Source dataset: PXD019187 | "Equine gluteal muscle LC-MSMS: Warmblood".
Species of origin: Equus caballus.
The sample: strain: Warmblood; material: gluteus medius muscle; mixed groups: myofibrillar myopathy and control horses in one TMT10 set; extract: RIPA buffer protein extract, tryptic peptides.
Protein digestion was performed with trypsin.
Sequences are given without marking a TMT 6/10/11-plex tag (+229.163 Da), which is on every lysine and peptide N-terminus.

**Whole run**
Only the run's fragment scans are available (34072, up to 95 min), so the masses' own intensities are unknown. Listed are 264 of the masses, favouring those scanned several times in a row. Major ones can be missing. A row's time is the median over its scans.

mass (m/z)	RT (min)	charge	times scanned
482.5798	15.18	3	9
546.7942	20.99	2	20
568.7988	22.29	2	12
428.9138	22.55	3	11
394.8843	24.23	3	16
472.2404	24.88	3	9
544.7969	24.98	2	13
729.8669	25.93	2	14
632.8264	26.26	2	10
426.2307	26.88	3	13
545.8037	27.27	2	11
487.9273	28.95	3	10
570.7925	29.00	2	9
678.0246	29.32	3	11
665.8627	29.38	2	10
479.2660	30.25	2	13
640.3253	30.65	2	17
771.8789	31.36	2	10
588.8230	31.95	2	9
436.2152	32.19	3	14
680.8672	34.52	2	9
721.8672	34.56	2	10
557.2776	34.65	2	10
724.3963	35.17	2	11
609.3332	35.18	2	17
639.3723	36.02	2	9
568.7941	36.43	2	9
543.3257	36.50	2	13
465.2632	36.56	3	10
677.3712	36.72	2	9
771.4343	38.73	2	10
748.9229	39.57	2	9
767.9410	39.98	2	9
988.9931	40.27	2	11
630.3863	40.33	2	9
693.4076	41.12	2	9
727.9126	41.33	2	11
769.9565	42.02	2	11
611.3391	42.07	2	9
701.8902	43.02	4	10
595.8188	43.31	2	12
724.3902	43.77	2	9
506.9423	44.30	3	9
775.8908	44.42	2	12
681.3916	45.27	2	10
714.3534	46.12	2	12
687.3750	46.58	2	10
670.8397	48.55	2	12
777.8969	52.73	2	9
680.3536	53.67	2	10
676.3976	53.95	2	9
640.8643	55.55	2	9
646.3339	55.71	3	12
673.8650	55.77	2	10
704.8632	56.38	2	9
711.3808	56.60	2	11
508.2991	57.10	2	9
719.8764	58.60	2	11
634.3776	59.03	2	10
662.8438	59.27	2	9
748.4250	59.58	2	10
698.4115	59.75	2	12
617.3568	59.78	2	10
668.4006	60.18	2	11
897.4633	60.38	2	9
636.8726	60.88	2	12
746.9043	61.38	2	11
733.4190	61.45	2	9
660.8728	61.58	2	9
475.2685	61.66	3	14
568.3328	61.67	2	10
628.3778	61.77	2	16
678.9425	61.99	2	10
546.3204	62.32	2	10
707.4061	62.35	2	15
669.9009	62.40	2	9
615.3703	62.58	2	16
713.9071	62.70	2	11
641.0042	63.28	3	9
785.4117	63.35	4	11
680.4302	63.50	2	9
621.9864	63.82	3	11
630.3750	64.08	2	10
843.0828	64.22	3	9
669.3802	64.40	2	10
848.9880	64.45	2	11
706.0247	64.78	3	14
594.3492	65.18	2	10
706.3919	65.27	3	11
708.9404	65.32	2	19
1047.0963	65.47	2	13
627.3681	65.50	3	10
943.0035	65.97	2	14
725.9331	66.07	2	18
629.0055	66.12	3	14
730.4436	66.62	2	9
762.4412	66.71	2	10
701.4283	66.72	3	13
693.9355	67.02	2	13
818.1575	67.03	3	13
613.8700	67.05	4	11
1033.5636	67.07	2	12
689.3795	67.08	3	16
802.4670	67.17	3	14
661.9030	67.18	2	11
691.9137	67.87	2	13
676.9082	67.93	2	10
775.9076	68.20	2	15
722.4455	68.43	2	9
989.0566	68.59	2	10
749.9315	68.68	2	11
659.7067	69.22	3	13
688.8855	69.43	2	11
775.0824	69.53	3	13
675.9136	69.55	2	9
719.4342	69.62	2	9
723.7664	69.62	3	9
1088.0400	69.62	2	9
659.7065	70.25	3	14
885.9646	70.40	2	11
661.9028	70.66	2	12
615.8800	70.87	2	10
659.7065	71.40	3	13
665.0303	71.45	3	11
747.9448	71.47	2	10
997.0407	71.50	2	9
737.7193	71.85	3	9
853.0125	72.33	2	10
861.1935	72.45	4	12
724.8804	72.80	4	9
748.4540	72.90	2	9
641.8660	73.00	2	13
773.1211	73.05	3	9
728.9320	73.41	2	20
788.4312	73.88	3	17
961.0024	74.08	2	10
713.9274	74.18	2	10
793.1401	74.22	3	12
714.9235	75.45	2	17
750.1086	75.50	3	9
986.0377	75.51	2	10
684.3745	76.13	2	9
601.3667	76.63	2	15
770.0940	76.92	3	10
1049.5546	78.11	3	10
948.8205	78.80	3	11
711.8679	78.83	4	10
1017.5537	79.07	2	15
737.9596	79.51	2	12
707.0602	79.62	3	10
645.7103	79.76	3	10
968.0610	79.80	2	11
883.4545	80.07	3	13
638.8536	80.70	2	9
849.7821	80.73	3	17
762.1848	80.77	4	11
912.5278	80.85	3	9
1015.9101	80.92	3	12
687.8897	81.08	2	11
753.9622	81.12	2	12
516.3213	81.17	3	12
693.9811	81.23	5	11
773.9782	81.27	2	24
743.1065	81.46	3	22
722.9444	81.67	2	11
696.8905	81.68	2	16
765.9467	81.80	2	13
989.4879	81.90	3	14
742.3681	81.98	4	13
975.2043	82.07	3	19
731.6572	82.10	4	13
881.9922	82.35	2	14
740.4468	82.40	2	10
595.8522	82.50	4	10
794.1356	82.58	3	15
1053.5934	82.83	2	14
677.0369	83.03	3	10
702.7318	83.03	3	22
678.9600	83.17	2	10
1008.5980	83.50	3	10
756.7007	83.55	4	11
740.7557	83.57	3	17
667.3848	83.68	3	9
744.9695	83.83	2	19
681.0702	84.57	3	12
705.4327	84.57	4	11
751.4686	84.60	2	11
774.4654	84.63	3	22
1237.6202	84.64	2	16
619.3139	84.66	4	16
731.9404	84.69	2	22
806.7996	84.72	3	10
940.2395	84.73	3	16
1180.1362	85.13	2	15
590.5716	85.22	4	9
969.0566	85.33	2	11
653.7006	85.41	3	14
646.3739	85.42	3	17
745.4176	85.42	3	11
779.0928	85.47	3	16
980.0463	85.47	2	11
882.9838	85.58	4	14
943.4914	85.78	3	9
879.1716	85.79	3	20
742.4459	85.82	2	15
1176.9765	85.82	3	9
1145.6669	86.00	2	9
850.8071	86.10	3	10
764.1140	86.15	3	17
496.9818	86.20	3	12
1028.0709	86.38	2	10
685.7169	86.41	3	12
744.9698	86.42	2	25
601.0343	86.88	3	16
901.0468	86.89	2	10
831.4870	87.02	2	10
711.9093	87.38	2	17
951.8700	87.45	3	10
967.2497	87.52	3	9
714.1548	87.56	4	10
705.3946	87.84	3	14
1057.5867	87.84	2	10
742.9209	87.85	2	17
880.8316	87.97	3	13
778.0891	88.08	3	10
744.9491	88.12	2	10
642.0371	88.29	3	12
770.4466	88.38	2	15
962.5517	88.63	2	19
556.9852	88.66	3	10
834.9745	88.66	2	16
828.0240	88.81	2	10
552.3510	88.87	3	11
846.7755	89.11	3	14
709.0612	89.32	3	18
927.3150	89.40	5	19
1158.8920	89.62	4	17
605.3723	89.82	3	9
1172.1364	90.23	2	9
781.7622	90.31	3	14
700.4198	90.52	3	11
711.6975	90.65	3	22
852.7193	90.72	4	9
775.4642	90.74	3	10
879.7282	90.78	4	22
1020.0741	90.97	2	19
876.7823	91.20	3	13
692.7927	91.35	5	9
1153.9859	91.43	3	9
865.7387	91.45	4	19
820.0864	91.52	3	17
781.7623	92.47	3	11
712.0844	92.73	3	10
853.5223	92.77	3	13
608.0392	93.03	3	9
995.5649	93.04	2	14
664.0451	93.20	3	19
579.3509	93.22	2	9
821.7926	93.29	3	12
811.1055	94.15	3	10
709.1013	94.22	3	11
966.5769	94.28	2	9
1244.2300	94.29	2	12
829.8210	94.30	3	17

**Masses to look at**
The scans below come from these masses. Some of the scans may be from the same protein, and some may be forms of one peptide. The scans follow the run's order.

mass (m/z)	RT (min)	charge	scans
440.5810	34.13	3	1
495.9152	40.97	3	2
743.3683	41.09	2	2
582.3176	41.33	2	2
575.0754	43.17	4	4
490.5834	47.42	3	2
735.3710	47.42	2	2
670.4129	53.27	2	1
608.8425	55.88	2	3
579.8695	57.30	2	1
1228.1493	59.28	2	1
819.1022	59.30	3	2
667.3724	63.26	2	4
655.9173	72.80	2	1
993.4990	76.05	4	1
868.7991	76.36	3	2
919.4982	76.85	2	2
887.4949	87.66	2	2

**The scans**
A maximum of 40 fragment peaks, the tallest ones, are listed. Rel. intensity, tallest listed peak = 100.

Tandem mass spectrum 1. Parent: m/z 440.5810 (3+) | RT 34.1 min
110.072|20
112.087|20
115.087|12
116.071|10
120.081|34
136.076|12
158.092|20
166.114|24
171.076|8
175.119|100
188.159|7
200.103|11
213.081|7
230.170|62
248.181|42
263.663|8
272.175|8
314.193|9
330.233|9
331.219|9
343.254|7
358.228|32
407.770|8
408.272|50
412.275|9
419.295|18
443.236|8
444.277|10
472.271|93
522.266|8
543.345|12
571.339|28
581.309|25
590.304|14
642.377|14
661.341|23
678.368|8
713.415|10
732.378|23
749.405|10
Assigned peaks:
ion	m/z
immonium R-NH3	112.09
immonium F	120.08
y1-NH3	158.09
y2++	166.11
y1	175.12
tag ion	230.17
y2-NH3	314.19
a1	330.23
y2	331.22
b1	358.23
y3-NH3	443.24
a2	444.28
b2	472.27
a3	543.35
b3	571.34
y4-NH3	590.30
b4	642.38
y5-NH3	661.34
y5	678.37
b5	713.42
y6-NH3	732.38
y6	749.41
Putative peptide: QNVAAFERR (0.99)
Protein: Coenzyme Q10A (COQ10A, F6UE43)

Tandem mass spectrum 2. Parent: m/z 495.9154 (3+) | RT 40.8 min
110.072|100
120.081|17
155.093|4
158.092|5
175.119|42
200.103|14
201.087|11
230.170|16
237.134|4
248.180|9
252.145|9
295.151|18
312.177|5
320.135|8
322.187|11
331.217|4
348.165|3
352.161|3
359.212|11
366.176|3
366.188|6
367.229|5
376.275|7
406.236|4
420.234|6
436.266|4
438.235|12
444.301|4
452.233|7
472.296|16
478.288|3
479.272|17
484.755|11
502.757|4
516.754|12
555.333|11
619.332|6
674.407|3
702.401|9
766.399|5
Assigned peaks:
ion	m/z
immonium H	110.07
immonium F	120.08
y2-H2O	200.10
y2-NH3	201.09
tag ion	230.17
int. VH	237.13
a1	331.22
int. HEV-H2O	348.17
y6-NH3++	352.16
b1	359.21
int. HEV	366.18
a2	444.30
b5++	452.23
b2	472.30
b6++	516.75
b3-CH4SO	555.33
b3	619.33
b4-CH4SO	702.40
b4	766.40
Putative peptide: ELM(+15.99)FHEVHQA (0.99)
Protein: Coenzyme Q10A (COQ10A, F6UE43)

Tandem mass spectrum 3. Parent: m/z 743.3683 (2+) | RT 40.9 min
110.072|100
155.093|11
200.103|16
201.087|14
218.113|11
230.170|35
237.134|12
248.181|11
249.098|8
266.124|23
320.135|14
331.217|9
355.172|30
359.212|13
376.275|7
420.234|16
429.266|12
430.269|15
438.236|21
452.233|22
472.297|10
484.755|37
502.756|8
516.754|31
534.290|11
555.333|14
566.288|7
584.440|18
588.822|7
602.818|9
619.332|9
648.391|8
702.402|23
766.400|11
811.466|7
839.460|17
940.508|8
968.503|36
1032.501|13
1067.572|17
The same neutral mass as scan 2, in a different charge state and at about the same time. Shared peaks include that scan's b1, b2, b3, b4, b5++ and b6++.
Assigned peaks:
ion	m/z
immonium H	110.07
y2-H2O	200.10
y2-NH3	201.09
y2	218.11
tag ion	230.17
int. VH	237.13
int. HQ	266.12
a1	331.22
y3	355.17
b1	359.21
b5++	452.23
b2	472.30
b6++	516.75
b3-CH4SO	555.33
b7++	566.29
b3	619.33
b4-CH4SO	702.40
b4	766.40
b5-CH4SO	839.46
b6-CH4SO	968.50
b6	1032.50
b7-CH4SO	1067.57
Putative peptide: ELM(+15.99)FHEVHQA (0.99)
Protein: Coenzyme Q10A (COQ10A, F6UE43)

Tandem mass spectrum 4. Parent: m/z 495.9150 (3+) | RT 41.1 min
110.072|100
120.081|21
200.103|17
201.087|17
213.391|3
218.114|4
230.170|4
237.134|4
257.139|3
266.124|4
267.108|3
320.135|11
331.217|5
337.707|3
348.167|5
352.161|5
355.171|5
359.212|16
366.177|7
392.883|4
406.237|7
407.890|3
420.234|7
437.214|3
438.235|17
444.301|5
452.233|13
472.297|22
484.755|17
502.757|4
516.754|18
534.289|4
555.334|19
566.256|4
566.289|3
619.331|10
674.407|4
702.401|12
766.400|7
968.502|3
The same neutral mass as scan 3, at another charge and at about the same time. Shared peaks include that scan's b2, b3, b4, b5++, b6++, b7++, y2 and y3.
Assigned peaks:
ion	m/z
immonium H	110.07
immonium F	120.08
y2-H2O	200.10
y2-NH3	201.09
y2	218.11
tag ion	230.17
int. VH	237.13
int. HQ	266.12
int. HE	267.11
a1	331.22
int. HEV-H2O	348.17
y6-NH3++	352.16
y3	355.17
b1	359.21
int. HEV	366.18
y4-NH3	437.21
a2	444.30
b5++	452.23
b2	472.30
b6++	516.75
b3-CH4SO	555.33
y5-NH3	566.26
b7++	566.29
b3	619.33
b4-CH4SO	702.40
b4	766.40
b6-CH4SO	968.50
Putative peptide: ELM(+15.99)FHEVHQA (0.99)
Protein: Coenzyme Q10A (COQ10A, F6UE43)

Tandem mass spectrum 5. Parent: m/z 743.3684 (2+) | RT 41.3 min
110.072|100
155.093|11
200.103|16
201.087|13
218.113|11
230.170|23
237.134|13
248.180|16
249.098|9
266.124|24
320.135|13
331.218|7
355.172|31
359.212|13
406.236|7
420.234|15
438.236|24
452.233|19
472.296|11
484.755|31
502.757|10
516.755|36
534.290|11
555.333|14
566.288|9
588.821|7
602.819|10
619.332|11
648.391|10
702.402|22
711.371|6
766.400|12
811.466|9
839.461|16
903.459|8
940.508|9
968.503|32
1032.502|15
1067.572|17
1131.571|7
The same precursor as scan 3 and at about the same time. Recurring here: that scan's b3, b4, b5++, b6, b6++, b7++, y2 and y3.
Assigned peaks:
ion	m/z
immonium H	110.07
y2-H2O	200.10
y2-NH3	201.09
y2	218.11
tag ion	230.17
int. VH	237.13
int. HQ	266.12
a1	331.22
y3	355.17
b1	359.21
b5++	452.23
b2	472.30
b6++	516.76
b3-CH4SO	555.33
b7++	566.29
b3	619.33
b4-CH4SO	702.40
precursor-CH4SO++	711.37
b4	766.40
b5-CH4SO	839.46
b5	903.46
b6-CH4SO	968.50
b6	1032.50
b7-CH4SO	1067.57
b7	1131.57
Putative peptide: ELM(+15.99)FHEVHQA (0.99)
Protein: Coenzyme Q10A (COQ10A, F6UE43)

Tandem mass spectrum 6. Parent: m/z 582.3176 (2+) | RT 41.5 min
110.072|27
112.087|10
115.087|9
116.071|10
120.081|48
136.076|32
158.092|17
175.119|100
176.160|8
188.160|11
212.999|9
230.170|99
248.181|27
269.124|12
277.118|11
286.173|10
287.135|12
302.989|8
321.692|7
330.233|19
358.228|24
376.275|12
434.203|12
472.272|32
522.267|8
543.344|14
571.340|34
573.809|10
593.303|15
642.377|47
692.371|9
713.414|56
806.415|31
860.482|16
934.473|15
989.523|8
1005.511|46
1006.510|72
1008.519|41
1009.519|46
Relative to scan 1, this peptide measures about 156.10 Da lighter. Shared peaks include scan 1's b1, b2, b3, b4, b5 and y1. Moved by the same mass: scan 1's y5 to 522.27 (y4 here), y6 to 593.30 (y5 here).
Assigned peaks:
ion	m/z
immonium R-NH3	112.09
immonium F	120.08
y1-NH3	158.09
y1	175.12
tag ion	230.17
int. FE	277.12
y2-NH3	287.14
a1	330.23
b1	358.23
y3-NH3	434.20
b2	472.27
y4	522.27
a3	543.34
b3	571.34
precursor-NH3++	573.81
y5	593.30
b4	642.38
y6	692.37
b5	713.41
y7	806.42
b6	860.48
b7	989.52
Putative peptide: QNVAAFER (0.99)
Protein: Coenzyme Q10A (COQ10A, F6UE43)

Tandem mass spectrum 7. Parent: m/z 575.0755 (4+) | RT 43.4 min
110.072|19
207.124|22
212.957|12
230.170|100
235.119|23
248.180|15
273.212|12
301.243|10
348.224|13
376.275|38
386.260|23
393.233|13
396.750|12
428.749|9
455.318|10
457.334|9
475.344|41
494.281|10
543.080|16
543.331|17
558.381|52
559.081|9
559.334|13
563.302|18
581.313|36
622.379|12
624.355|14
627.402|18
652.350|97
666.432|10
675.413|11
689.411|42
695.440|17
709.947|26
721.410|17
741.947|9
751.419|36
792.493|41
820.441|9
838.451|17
Assigned peaks:
ion	m/z
immonium H	110.07
int. PH-CO	207.12
tag ion	230.17
int. PH	235.12
y1	376.28
b1	393.23
y5-CH4SO++	396.75
y5++	428.75
int. KP	455.32
y2-H2O	457.33
y2	475.34
b2	494.28
y3-CH4SO	558.38
precursor-CH4SO++++	559.08
precursor-CH4SO++++ 13C	559.33
b3-H2O	563.30
b3	581.31
y3	622.38
a4	624.36
b4	652.35
y4-CH4SO	695.44
b9++	721.41
b5	751.42
y5-CH4SO	792.49
b6-H2O	820.44
b6	838.45
Putative peptide: YTSAVSM(+15.99)VKPHM(+15.99)VK (0.99)
Protein: Coenzyme Q10A (COQ10A, F6UE43)

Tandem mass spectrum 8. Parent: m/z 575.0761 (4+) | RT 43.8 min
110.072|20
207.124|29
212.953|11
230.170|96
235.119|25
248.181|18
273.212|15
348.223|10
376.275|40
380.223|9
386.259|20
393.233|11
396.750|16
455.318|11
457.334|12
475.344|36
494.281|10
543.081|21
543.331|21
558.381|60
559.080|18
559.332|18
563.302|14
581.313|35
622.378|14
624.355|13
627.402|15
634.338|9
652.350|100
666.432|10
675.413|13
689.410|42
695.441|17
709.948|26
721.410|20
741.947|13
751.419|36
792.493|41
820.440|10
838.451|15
Same precursor as scan 7 and at about the same time. The peaks in common include scan 7's b3, b4, b5, b6, b9++, y1, y2 and y3.
Assigned peaks:
ion	m/z
immonium H	110.07
tag ion	230.17
y4-CH4SO++	348.22
y1	376.28
y4++	380.22
b1	393.23
y2-H2O	457.33
y2	475.34
b2	494.28
y3-CH4SO	558.38
precursor-CH4SO++++	559.08
precursor-CH4SO++++ 13C	559.33
b3-H2O	563.30
b3	581.31
y3	622.38
a4	624.36
b4-H2O	634.34
b4	652.35
y4-CH4SO	695.44
b9++	721.41
b5	751.42
y5-CH4SO	792.49
b6-H2O	820.44
b6	838.45
Putative peptide: YTSAVSM(+15.99)VKPHM(+15.99)VK (0.99)
Protein: Coenzyme Q10A (COQ10A, F6UE43)

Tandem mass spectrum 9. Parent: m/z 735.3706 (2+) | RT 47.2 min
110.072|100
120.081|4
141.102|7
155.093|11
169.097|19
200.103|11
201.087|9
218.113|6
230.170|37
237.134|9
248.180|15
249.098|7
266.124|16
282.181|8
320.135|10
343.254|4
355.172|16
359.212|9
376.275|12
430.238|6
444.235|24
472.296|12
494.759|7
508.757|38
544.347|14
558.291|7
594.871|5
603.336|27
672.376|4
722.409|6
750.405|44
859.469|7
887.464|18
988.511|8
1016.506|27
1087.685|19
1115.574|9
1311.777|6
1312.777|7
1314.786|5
Against scan 3, the neutral mass is about 16.00 Da lighter. Recurring here: scan 3's b1, b2, y2 and y3. Shifted by that mass, divided by the ion's charge: that scan's b3 to 603.34, b4 to 750.41, b5++ to 444.24, b6 to 1016.51, b6++ to 508.76.
Assigned peaks:
ion	m/z
immonium H	110.07
immonium F	120.08
y2-H2O	200.10
y2-NH3	201.09
y2	218.11
tag ion	230.17
int. VH	237.13
int. HQ	266.12
y3	355.17
b1	359.21
b5++	444.24
b2	472.30
b6++	508.76
b7++	558.29
b3	603.34
a4	722.41
b4	750.41
a5	859.47
b5	887.46
a6	988.51
b6	1016.51
b7	1115.57
Putative peptide: ELMFHEVHQA (0.99)
Protein: Coenzyme Q10A (COQ10A, F6UE43)

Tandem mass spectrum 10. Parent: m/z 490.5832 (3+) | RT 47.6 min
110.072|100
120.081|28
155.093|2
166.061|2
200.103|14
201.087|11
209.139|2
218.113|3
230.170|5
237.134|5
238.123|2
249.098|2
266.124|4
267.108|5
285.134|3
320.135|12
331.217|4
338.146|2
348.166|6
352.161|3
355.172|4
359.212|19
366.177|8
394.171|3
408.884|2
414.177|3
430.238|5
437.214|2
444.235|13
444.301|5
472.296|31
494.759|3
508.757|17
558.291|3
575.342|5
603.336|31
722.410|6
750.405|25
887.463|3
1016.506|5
The same neutral mass as scan 9, at another charge and at about the same time. Shared peaks include scan 9's b4, b5, b5++, b6, b6++, b7++, y2 and y3.
Assigned peaks:
ion	m/z
immonium H	110.07
immonium F	120.08
y2-H2O	200.10
y2-NH3	201.09
int. VH-CO	209.14
y2	218.11
tag ion	230.17
int. VH	237.13
int. HE-H2O	249.10
int. HQ	266.12
int. HE	267.11
int. FH	285.13
a1	331.22
y3-NH3	338.15
int. HEV-H2O	348.17
y6-NH3++	352.16
y3	355.17
b1	359.21
int. HEV	366.18
int. FHE	414.18
y4-NH3	437.21
b5++	444.24
a2	444.30
b2	472.30
b6++	508.76
b7++	558.29
a3	575.34
b3	603.34
a4	722.41
b4	750.41
b5	887.46
b6	1016.51
Putative peptide: ELMFHEVHQA (0.99)
Protein: Coenzyme Q10A (COQ10A, F6UE43)

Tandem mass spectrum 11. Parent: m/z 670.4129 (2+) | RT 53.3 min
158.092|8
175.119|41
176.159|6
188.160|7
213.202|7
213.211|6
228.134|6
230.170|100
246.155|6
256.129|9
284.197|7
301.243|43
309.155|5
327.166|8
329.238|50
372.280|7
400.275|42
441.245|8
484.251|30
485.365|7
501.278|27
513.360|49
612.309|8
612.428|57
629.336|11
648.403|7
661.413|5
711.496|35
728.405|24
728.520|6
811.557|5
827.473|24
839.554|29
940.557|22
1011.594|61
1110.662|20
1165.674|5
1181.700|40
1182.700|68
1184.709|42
Assigned peaks:
ion	m/z
y1-NH3	158.09
y1	175.12
int. VQ	228.13
tag ion	230.17
y2	246.16
int. PGT	256.13
int. ALV	284.20
a1	301.24
int. PGTA	327.17
b1	329.24
a2	372.28
b2	400.28
y5-NH3	484.25
a3	485.37
y5	501.28
b3	513.36
y6-NH3	612.31
b4	612.43
y6	629.34
precursor-H2O++	661.41
b5	711.50
y7	728.41
a6	811.56
y8	827.47
b6	839.55
y9	940.56
y10	1011.59
Putative peptide: VALVVQPGTAR (0.99)
Protein: Syntaxin 4 (STX4, A0A9L0RQQ1)

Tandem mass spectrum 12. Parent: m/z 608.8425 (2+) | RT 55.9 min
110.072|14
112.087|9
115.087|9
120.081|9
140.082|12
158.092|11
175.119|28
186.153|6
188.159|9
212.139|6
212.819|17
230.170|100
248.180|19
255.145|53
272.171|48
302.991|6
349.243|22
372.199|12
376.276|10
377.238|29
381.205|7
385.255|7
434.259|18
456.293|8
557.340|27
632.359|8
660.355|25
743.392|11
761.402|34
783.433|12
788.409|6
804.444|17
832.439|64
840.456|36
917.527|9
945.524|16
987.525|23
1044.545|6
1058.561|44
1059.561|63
Assigned peaks:
ion	m/z
immonium R-NH3	112.09
immonium F	120.08
y1-NH3	158.09
y1	175.12
tag ion	230.17
y2-NH3	255.15
y2	272.17
a1	349.24
b1	377.24
y3	385.26
b2	434.26
y4	456.29
y5	557.34
a4	632.36
b4	660.36
b5-H2O	743.39
b5	761.40
y7	783.43
a6	804.44
b6	832.44
y8	840.46
a7	917.53
b7	945.52
Putative peptide: FGPETAIPR (0.99)
Protein: Coenzyme Q10A (COQ10A, F6UE43)

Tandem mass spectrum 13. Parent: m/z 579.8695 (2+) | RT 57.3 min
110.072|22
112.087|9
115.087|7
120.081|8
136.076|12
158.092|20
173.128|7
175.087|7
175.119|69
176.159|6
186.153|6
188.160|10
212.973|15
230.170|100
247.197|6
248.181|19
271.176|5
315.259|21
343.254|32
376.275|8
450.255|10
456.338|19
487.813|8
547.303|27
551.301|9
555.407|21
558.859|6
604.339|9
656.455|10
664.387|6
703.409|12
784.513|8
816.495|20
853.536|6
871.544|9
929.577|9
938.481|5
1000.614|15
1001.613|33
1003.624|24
Assigned peaks:
ion	m/z
immonium R-NH3	112.09
y1-NH3	158.09
y1	175.12
tag ion	230.17
y2-NH3	271.18
a1	315.26
b1	343.25
b2	456.34
b3	555.41
y5	604.34
b4	656.46
y6	703.41
b5	784.51
y7	816.50
b6-H2O	853.54
b6	871.54
Putative peptide: LLVTQSIR (0.99)
Protein: Phosphodiesterase (PDE4C, A0A5F5PTQ5)

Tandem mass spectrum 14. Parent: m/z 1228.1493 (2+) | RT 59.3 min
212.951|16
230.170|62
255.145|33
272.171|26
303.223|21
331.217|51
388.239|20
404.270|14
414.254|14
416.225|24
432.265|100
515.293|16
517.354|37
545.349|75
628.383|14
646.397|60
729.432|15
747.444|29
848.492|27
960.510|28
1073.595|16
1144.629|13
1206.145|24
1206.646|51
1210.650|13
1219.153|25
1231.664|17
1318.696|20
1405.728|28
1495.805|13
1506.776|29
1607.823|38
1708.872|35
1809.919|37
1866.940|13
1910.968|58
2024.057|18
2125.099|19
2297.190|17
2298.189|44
Assigned peaks:
ion	m/z
tag ion	230.17
y2-NH3	255.15
y2	272.17
a1	303.22
b1	331.22
a2	404.27
b2-H2O	414.25
y4	416.23
b2	432.27
y5	515.29
a3	517.35
b3	545.35
y6	628.38
b4	646.40
y7	729.43
b5	747.44
b6	848.49
y10	960.51
y11	1073.60
y12	1144.63
b10-H2O	1206.65
precursor-H2O++	1219.15
y13	1231.66
y14	1318.70
y15	1405.73
b13	1495.81
y16	1506.78
y17	1607.82
y18	1708.87
y19	1809.92
y20	1910.97
y21	2024.06
y22	2125.10
Putative peptide: TTITTTTTSSSALGSSTIVGSPR (0.99)
Protein: Myeloid associated differentiation marker (MYADM, F7D6J0)

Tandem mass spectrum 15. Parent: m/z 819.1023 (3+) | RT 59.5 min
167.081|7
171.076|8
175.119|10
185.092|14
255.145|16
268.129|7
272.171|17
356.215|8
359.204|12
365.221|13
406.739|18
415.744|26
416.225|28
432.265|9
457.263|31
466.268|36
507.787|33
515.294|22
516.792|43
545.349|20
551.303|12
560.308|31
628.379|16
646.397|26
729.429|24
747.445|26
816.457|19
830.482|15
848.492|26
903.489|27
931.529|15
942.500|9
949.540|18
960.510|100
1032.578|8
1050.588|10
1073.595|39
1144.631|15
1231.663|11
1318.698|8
Same neutral mass as scan 14, in a different charge state and at about the same time. Recurring here: scan 14's y5, y6, y7, y10, y11, y12, y13 and y14.
Assigned peaks:
ion	m/z
int. SP-H2O	167.08
y1	175.12
int. SP	185.09
y2-NH3	255.15
y2	272.17
y3	359.20
y4	416.23
b2	432.27
y5	515.29
b3	545.35
y6	628.38
b4	646.40
y7	729.43
b5	747.45
y8	816.46
b6-H2O	830.48
b6	848.49
y9	903.49
b7-H2O	931.53
y10-H2O	942.50
b7	949.54
y10	960.51
b8-H2O	1032.58
b8	1050.59
y11	1073.60
y12	1144.63
y13	1231.66
y14	1318.70
Putative peptide: TTITTTTTSSSALGSSTIVGSPR (0.99)
Protein: Myeloid associated differentiation marker (MYADM, F7D6J0)

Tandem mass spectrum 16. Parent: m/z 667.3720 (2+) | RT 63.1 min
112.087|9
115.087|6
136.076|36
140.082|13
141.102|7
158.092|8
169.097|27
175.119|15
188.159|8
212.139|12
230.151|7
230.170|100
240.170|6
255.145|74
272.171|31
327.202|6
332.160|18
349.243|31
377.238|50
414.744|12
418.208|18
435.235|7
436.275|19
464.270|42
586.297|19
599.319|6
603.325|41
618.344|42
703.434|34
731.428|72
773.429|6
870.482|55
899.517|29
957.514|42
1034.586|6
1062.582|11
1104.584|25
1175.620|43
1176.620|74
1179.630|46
Assigned peaks:
ion	m/z
immonium R-NH3	112.09
immonium Y	136.08
int. PA-CO	141.10
y1-NH3	158.09
int. PA	169.10
y1	175.12
tag ion	230.17
y2-NH3	255.15
y2	272.17
int. PAY	332.16
a1	349.24
b1	377.24
y3-NH3	418.21
y3	435.24
a2	436.28
b2	464.27
y5-NH3	586.30
int. PGIPAY	599.32
y5	603.33
b4	618.34
a5	703.43
b5	731.43
y7	773.43
y8	870.48
b7	899.52
y9	957.51
a8	1034.59
b8	1062.58
Putative peptide: FSPGIPAYPR (0.99)
Protein: Coenzyme Q10A (COQ10A, F6UE43)

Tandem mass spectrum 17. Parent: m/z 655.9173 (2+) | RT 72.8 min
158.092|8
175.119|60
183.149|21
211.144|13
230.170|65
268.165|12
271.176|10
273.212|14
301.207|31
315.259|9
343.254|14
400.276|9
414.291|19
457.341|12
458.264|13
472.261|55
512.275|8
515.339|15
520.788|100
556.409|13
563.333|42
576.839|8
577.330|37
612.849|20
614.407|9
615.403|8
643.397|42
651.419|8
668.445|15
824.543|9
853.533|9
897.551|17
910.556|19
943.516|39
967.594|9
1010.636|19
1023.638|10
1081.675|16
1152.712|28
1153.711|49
Assigned peaks:
ion	m/z
y1-NH3	158.09
y1	175.12
tag ion	230.17
int. PLG	268.17
y2-NH3	271.18
a1	273.21
b1	301.21
b2	414.29
b3	515.34
a4	615.40
b4	643.40
y6-NH3	651.42
y6	668.45
b6	853.53
y8	897.55
b7	910.56
y9	1010.64
b8	1023.64
Putative peptide: ALTQPLGLLR (0.99)
Protein: Myeloid associated differentiation marker (MYADM, F7D6J0)

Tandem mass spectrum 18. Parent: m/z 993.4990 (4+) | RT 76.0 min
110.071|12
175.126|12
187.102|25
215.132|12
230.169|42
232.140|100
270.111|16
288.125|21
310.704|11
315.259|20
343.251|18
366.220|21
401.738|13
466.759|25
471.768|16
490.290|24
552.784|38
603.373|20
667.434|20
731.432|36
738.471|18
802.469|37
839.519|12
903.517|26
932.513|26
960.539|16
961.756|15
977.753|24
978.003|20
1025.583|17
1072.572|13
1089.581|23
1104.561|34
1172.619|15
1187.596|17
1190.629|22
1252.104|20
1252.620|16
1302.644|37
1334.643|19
Assigned peaks:
ion	m/z
tag ion	230.17
y2	232.14
a1	315.26
b1	343.25
y6++	466.76
b2	490.29
y8++	552.78
b3	603.37
b4-CH4SO	667.43
b4	731.43
b5-CH4SO	738.47
b5	802.47
b6-CH4SO	839.52
b6	903.52
y6	932.51
b7	960.54
b8-CH4SO	1025.58
b8	1089.58
y8	1104.56
b9-H2O	1172.62
b9	1190.63
y19-CH4SO++	1302.64
y19++	1334.64
Putative peptide: IM(+15.99)LQATGETITEDDIEELM(+15.99)KDGDKNNDGR (0.99)
Protein: Troponin C, slow skeletal and cardiac muscles (TNNC1, F7C8Y6)

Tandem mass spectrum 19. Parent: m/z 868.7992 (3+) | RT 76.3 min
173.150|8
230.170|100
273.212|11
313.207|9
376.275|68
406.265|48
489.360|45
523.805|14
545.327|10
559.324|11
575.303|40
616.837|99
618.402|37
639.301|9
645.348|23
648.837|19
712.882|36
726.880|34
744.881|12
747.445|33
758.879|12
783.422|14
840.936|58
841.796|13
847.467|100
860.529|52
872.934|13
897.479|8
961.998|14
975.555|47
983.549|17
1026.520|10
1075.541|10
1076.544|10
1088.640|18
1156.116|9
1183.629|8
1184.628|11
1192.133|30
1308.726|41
Assigned peaks:
ion	m/z
tag ion	230.17
y1	376.28
y2	489.36
b3-CH4SO	575.30
y3	618.40
b3	639.30
b7++	648.84
y4	747.45
b9++	758.88
precursor-CH4SO+++	847.47
y5	860.53
b11++	872.93
y6	975.56
y13++	983.55
y7	1088.64
y9	1308.73
Putative peptide: M(+15.99)FDKNADGYIDLEELK (0.99)
Protein: Troponin C, slow skeletal and cardiac muscles (TNNC1, F7C8Y6)

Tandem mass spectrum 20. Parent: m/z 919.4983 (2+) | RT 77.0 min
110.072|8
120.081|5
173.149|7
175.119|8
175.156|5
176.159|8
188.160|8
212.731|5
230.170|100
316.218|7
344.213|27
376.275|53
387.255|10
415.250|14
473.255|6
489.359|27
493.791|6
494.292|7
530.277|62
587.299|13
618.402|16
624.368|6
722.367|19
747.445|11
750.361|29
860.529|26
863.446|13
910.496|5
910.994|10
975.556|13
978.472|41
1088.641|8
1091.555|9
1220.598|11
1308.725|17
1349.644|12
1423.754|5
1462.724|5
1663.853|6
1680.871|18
Compared with scan 19, this peptide measures about 766.39 Da lighter. Shared peaks include that scan's y1, y2, y3, y4, y5, y6, y7 and y9.
Assigned peaks:
ion	m/z
tag ion	230.17
a1	316.22
b1	344.21
y1	376.28
a2	387.26
b2	415.25
y2	489.36
b3	530.28
b4	587.30
y3	618.40
a5	722.37
y4	747.45
b5	750.36
y5	860.53
b6	863.45
precursor-H2O++	910.50
precursor-NH3++	910.99
y6	975.56
b7	978.47
y7	1088.64
b8	1091.56
b9	1220.60
y9	1308.73
b10	1349.64
y10	1423.75
b11	1462.72
Putative peptide: NADGYIDLEELK (0.99)
Protein: Troponin C, slow skeletal and cardiac muscles (TNNC1, F7C8Y6)

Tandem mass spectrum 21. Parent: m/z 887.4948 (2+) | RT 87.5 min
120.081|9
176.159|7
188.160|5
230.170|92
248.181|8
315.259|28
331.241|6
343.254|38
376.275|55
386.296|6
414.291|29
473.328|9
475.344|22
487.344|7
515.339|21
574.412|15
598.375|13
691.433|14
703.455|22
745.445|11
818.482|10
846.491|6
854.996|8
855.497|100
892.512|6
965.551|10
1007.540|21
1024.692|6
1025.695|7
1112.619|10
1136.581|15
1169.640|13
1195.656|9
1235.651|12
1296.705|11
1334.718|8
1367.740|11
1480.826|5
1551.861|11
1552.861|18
Assigned peaks:
ion	m/z
immonium F	120.08
tag ion	230.17
a1	315.26
b1	343.25
y1	376.28
a2	386.30
b2	414.29
y2	475.34
a3	487.34
b3	515.34
y3	574.41
b4-CH4SO	598.38
y4	703.46
b5-CH4SO	745.45
y5	818.48
precursor-CH4SO++	855.50
b6-CH4SO	892.51
y6	965.55
b7-CH4SO	1007.54
y7	1112.62
b8-CH4SO	1136.58
y8-CH4SO	1195.66
b9-CH4SO	1235.65
y9-CH4SO	1296.71
b10-CH4SO	1334.72
y10-CH4SO	1367.74
Putative peptide: LATM(+15.99)FFDEVVK (0.99)
Protein: Coenzyme Q10A (COQ10A, F6UE43)

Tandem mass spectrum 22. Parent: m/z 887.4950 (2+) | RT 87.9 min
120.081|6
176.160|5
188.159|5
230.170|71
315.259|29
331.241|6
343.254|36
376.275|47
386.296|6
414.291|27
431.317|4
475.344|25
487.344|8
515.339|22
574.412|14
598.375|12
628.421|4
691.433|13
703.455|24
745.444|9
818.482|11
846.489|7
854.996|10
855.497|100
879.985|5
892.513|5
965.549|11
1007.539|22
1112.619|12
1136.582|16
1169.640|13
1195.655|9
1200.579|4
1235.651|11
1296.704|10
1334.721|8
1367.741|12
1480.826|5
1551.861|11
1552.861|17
The same precursor as scan 21 and at about the same time. Recurring here: scan 21's b3, y1, y2, y3, y4, y5, y6 and y7.
Assigned peaks:
ion	m/z
immonium F	120.08
tag ion	230.17
a1	315.26
b1	343.25
y1	376.28
a2	386.30
b2	414.29
y2	475.34
a3	487.34
b3	515.34
y3	574.41
b4-CH4SO	598.38
y4	703.46
b5-CH4SO	745.44
y5	818.48
precursor-CH4SO++	855.50
b6-CH4SO	892.51
y6	965.55
b7-CH4SO	1007.54
y7	1112.62
b8-CH4SO	1136.58
y8-CH4SO	1195.66
b8	1200.58
b9-CH4SO	1235.65
y9-CH4SO	1296.70
b10-CH4SO	1334.72
y10-CH4SO	1367.74
Putative peptide: LATM(+15.99)FFDEVVK (0.99)
Protein: Coenzyme Q10A (COQ10A, F6UE43)

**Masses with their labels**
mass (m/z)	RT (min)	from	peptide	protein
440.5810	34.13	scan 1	QNVAAFERR	COQ10A
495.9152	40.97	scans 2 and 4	ELM(+15.99)FHEVHQA	COQ10A
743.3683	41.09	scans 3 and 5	ELM(+15.99)FHEVHQA	COQ10A
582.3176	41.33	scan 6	QNVAAFER	COQ10A
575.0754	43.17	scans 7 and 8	YTSAVSM(+15.99)VKPHM(+15.99)VK	COQ10A
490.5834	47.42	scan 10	ELMFHEVHQA	COQ10A
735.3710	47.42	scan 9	ELMFHEVHQA	COQ10A
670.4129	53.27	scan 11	VALVVQPGTAR	STX4
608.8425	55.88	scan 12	FGPETAIPR	COQ10A
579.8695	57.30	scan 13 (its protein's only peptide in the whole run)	LLVTQSIR	PDE4C (rests on one peptide)
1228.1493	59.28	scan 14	TTITTTTTSSSALGSSTIVGSPR	MYADM
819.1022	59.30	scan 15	TTITTTTTSSSALGSSTIVGSPR	MYADM
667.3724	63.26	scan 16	FSPGIPAYPR	COQ10A
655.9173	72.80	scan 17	ALTQPLGLLR	MYADM
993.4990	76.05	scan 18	IM(+15.99)LQATGETITEDDIEELM(+15.99)KDGDKNNDGR	TNNC1
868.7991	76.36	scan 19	M(+15.99)FDKNADGYIDLEELK	TNNC1
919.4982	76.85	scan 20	NADGYIDLEELK	TNNC1
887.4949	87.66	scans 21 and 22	LATM(+15.99)FFDEVVK	COQ10A

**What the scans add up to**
- Scans 1, 2, 3, 4, 5, 6, 7, 8, 9, 10, 12, 16, 21 and 22: 7 peptides of Coenzyme Q10A (COQ10A, F6UE43). These scans cover residues 148-161, 179-188, 208-227 and 232-250 of its 250 residues.
- Scans 14, 15 and 17: 2 peptides of Myeloid associated differentiation marker (MYADM, F7D6J0). These scans cover residues 8-40 of its 322 residues.
- Scans 18, 19 and 20: 3 peptides of Troponin C, slow skeletal and cardiac muscles (TNNC1, F7C8Y6). These scans cover residues 189-233 of its 247 residues.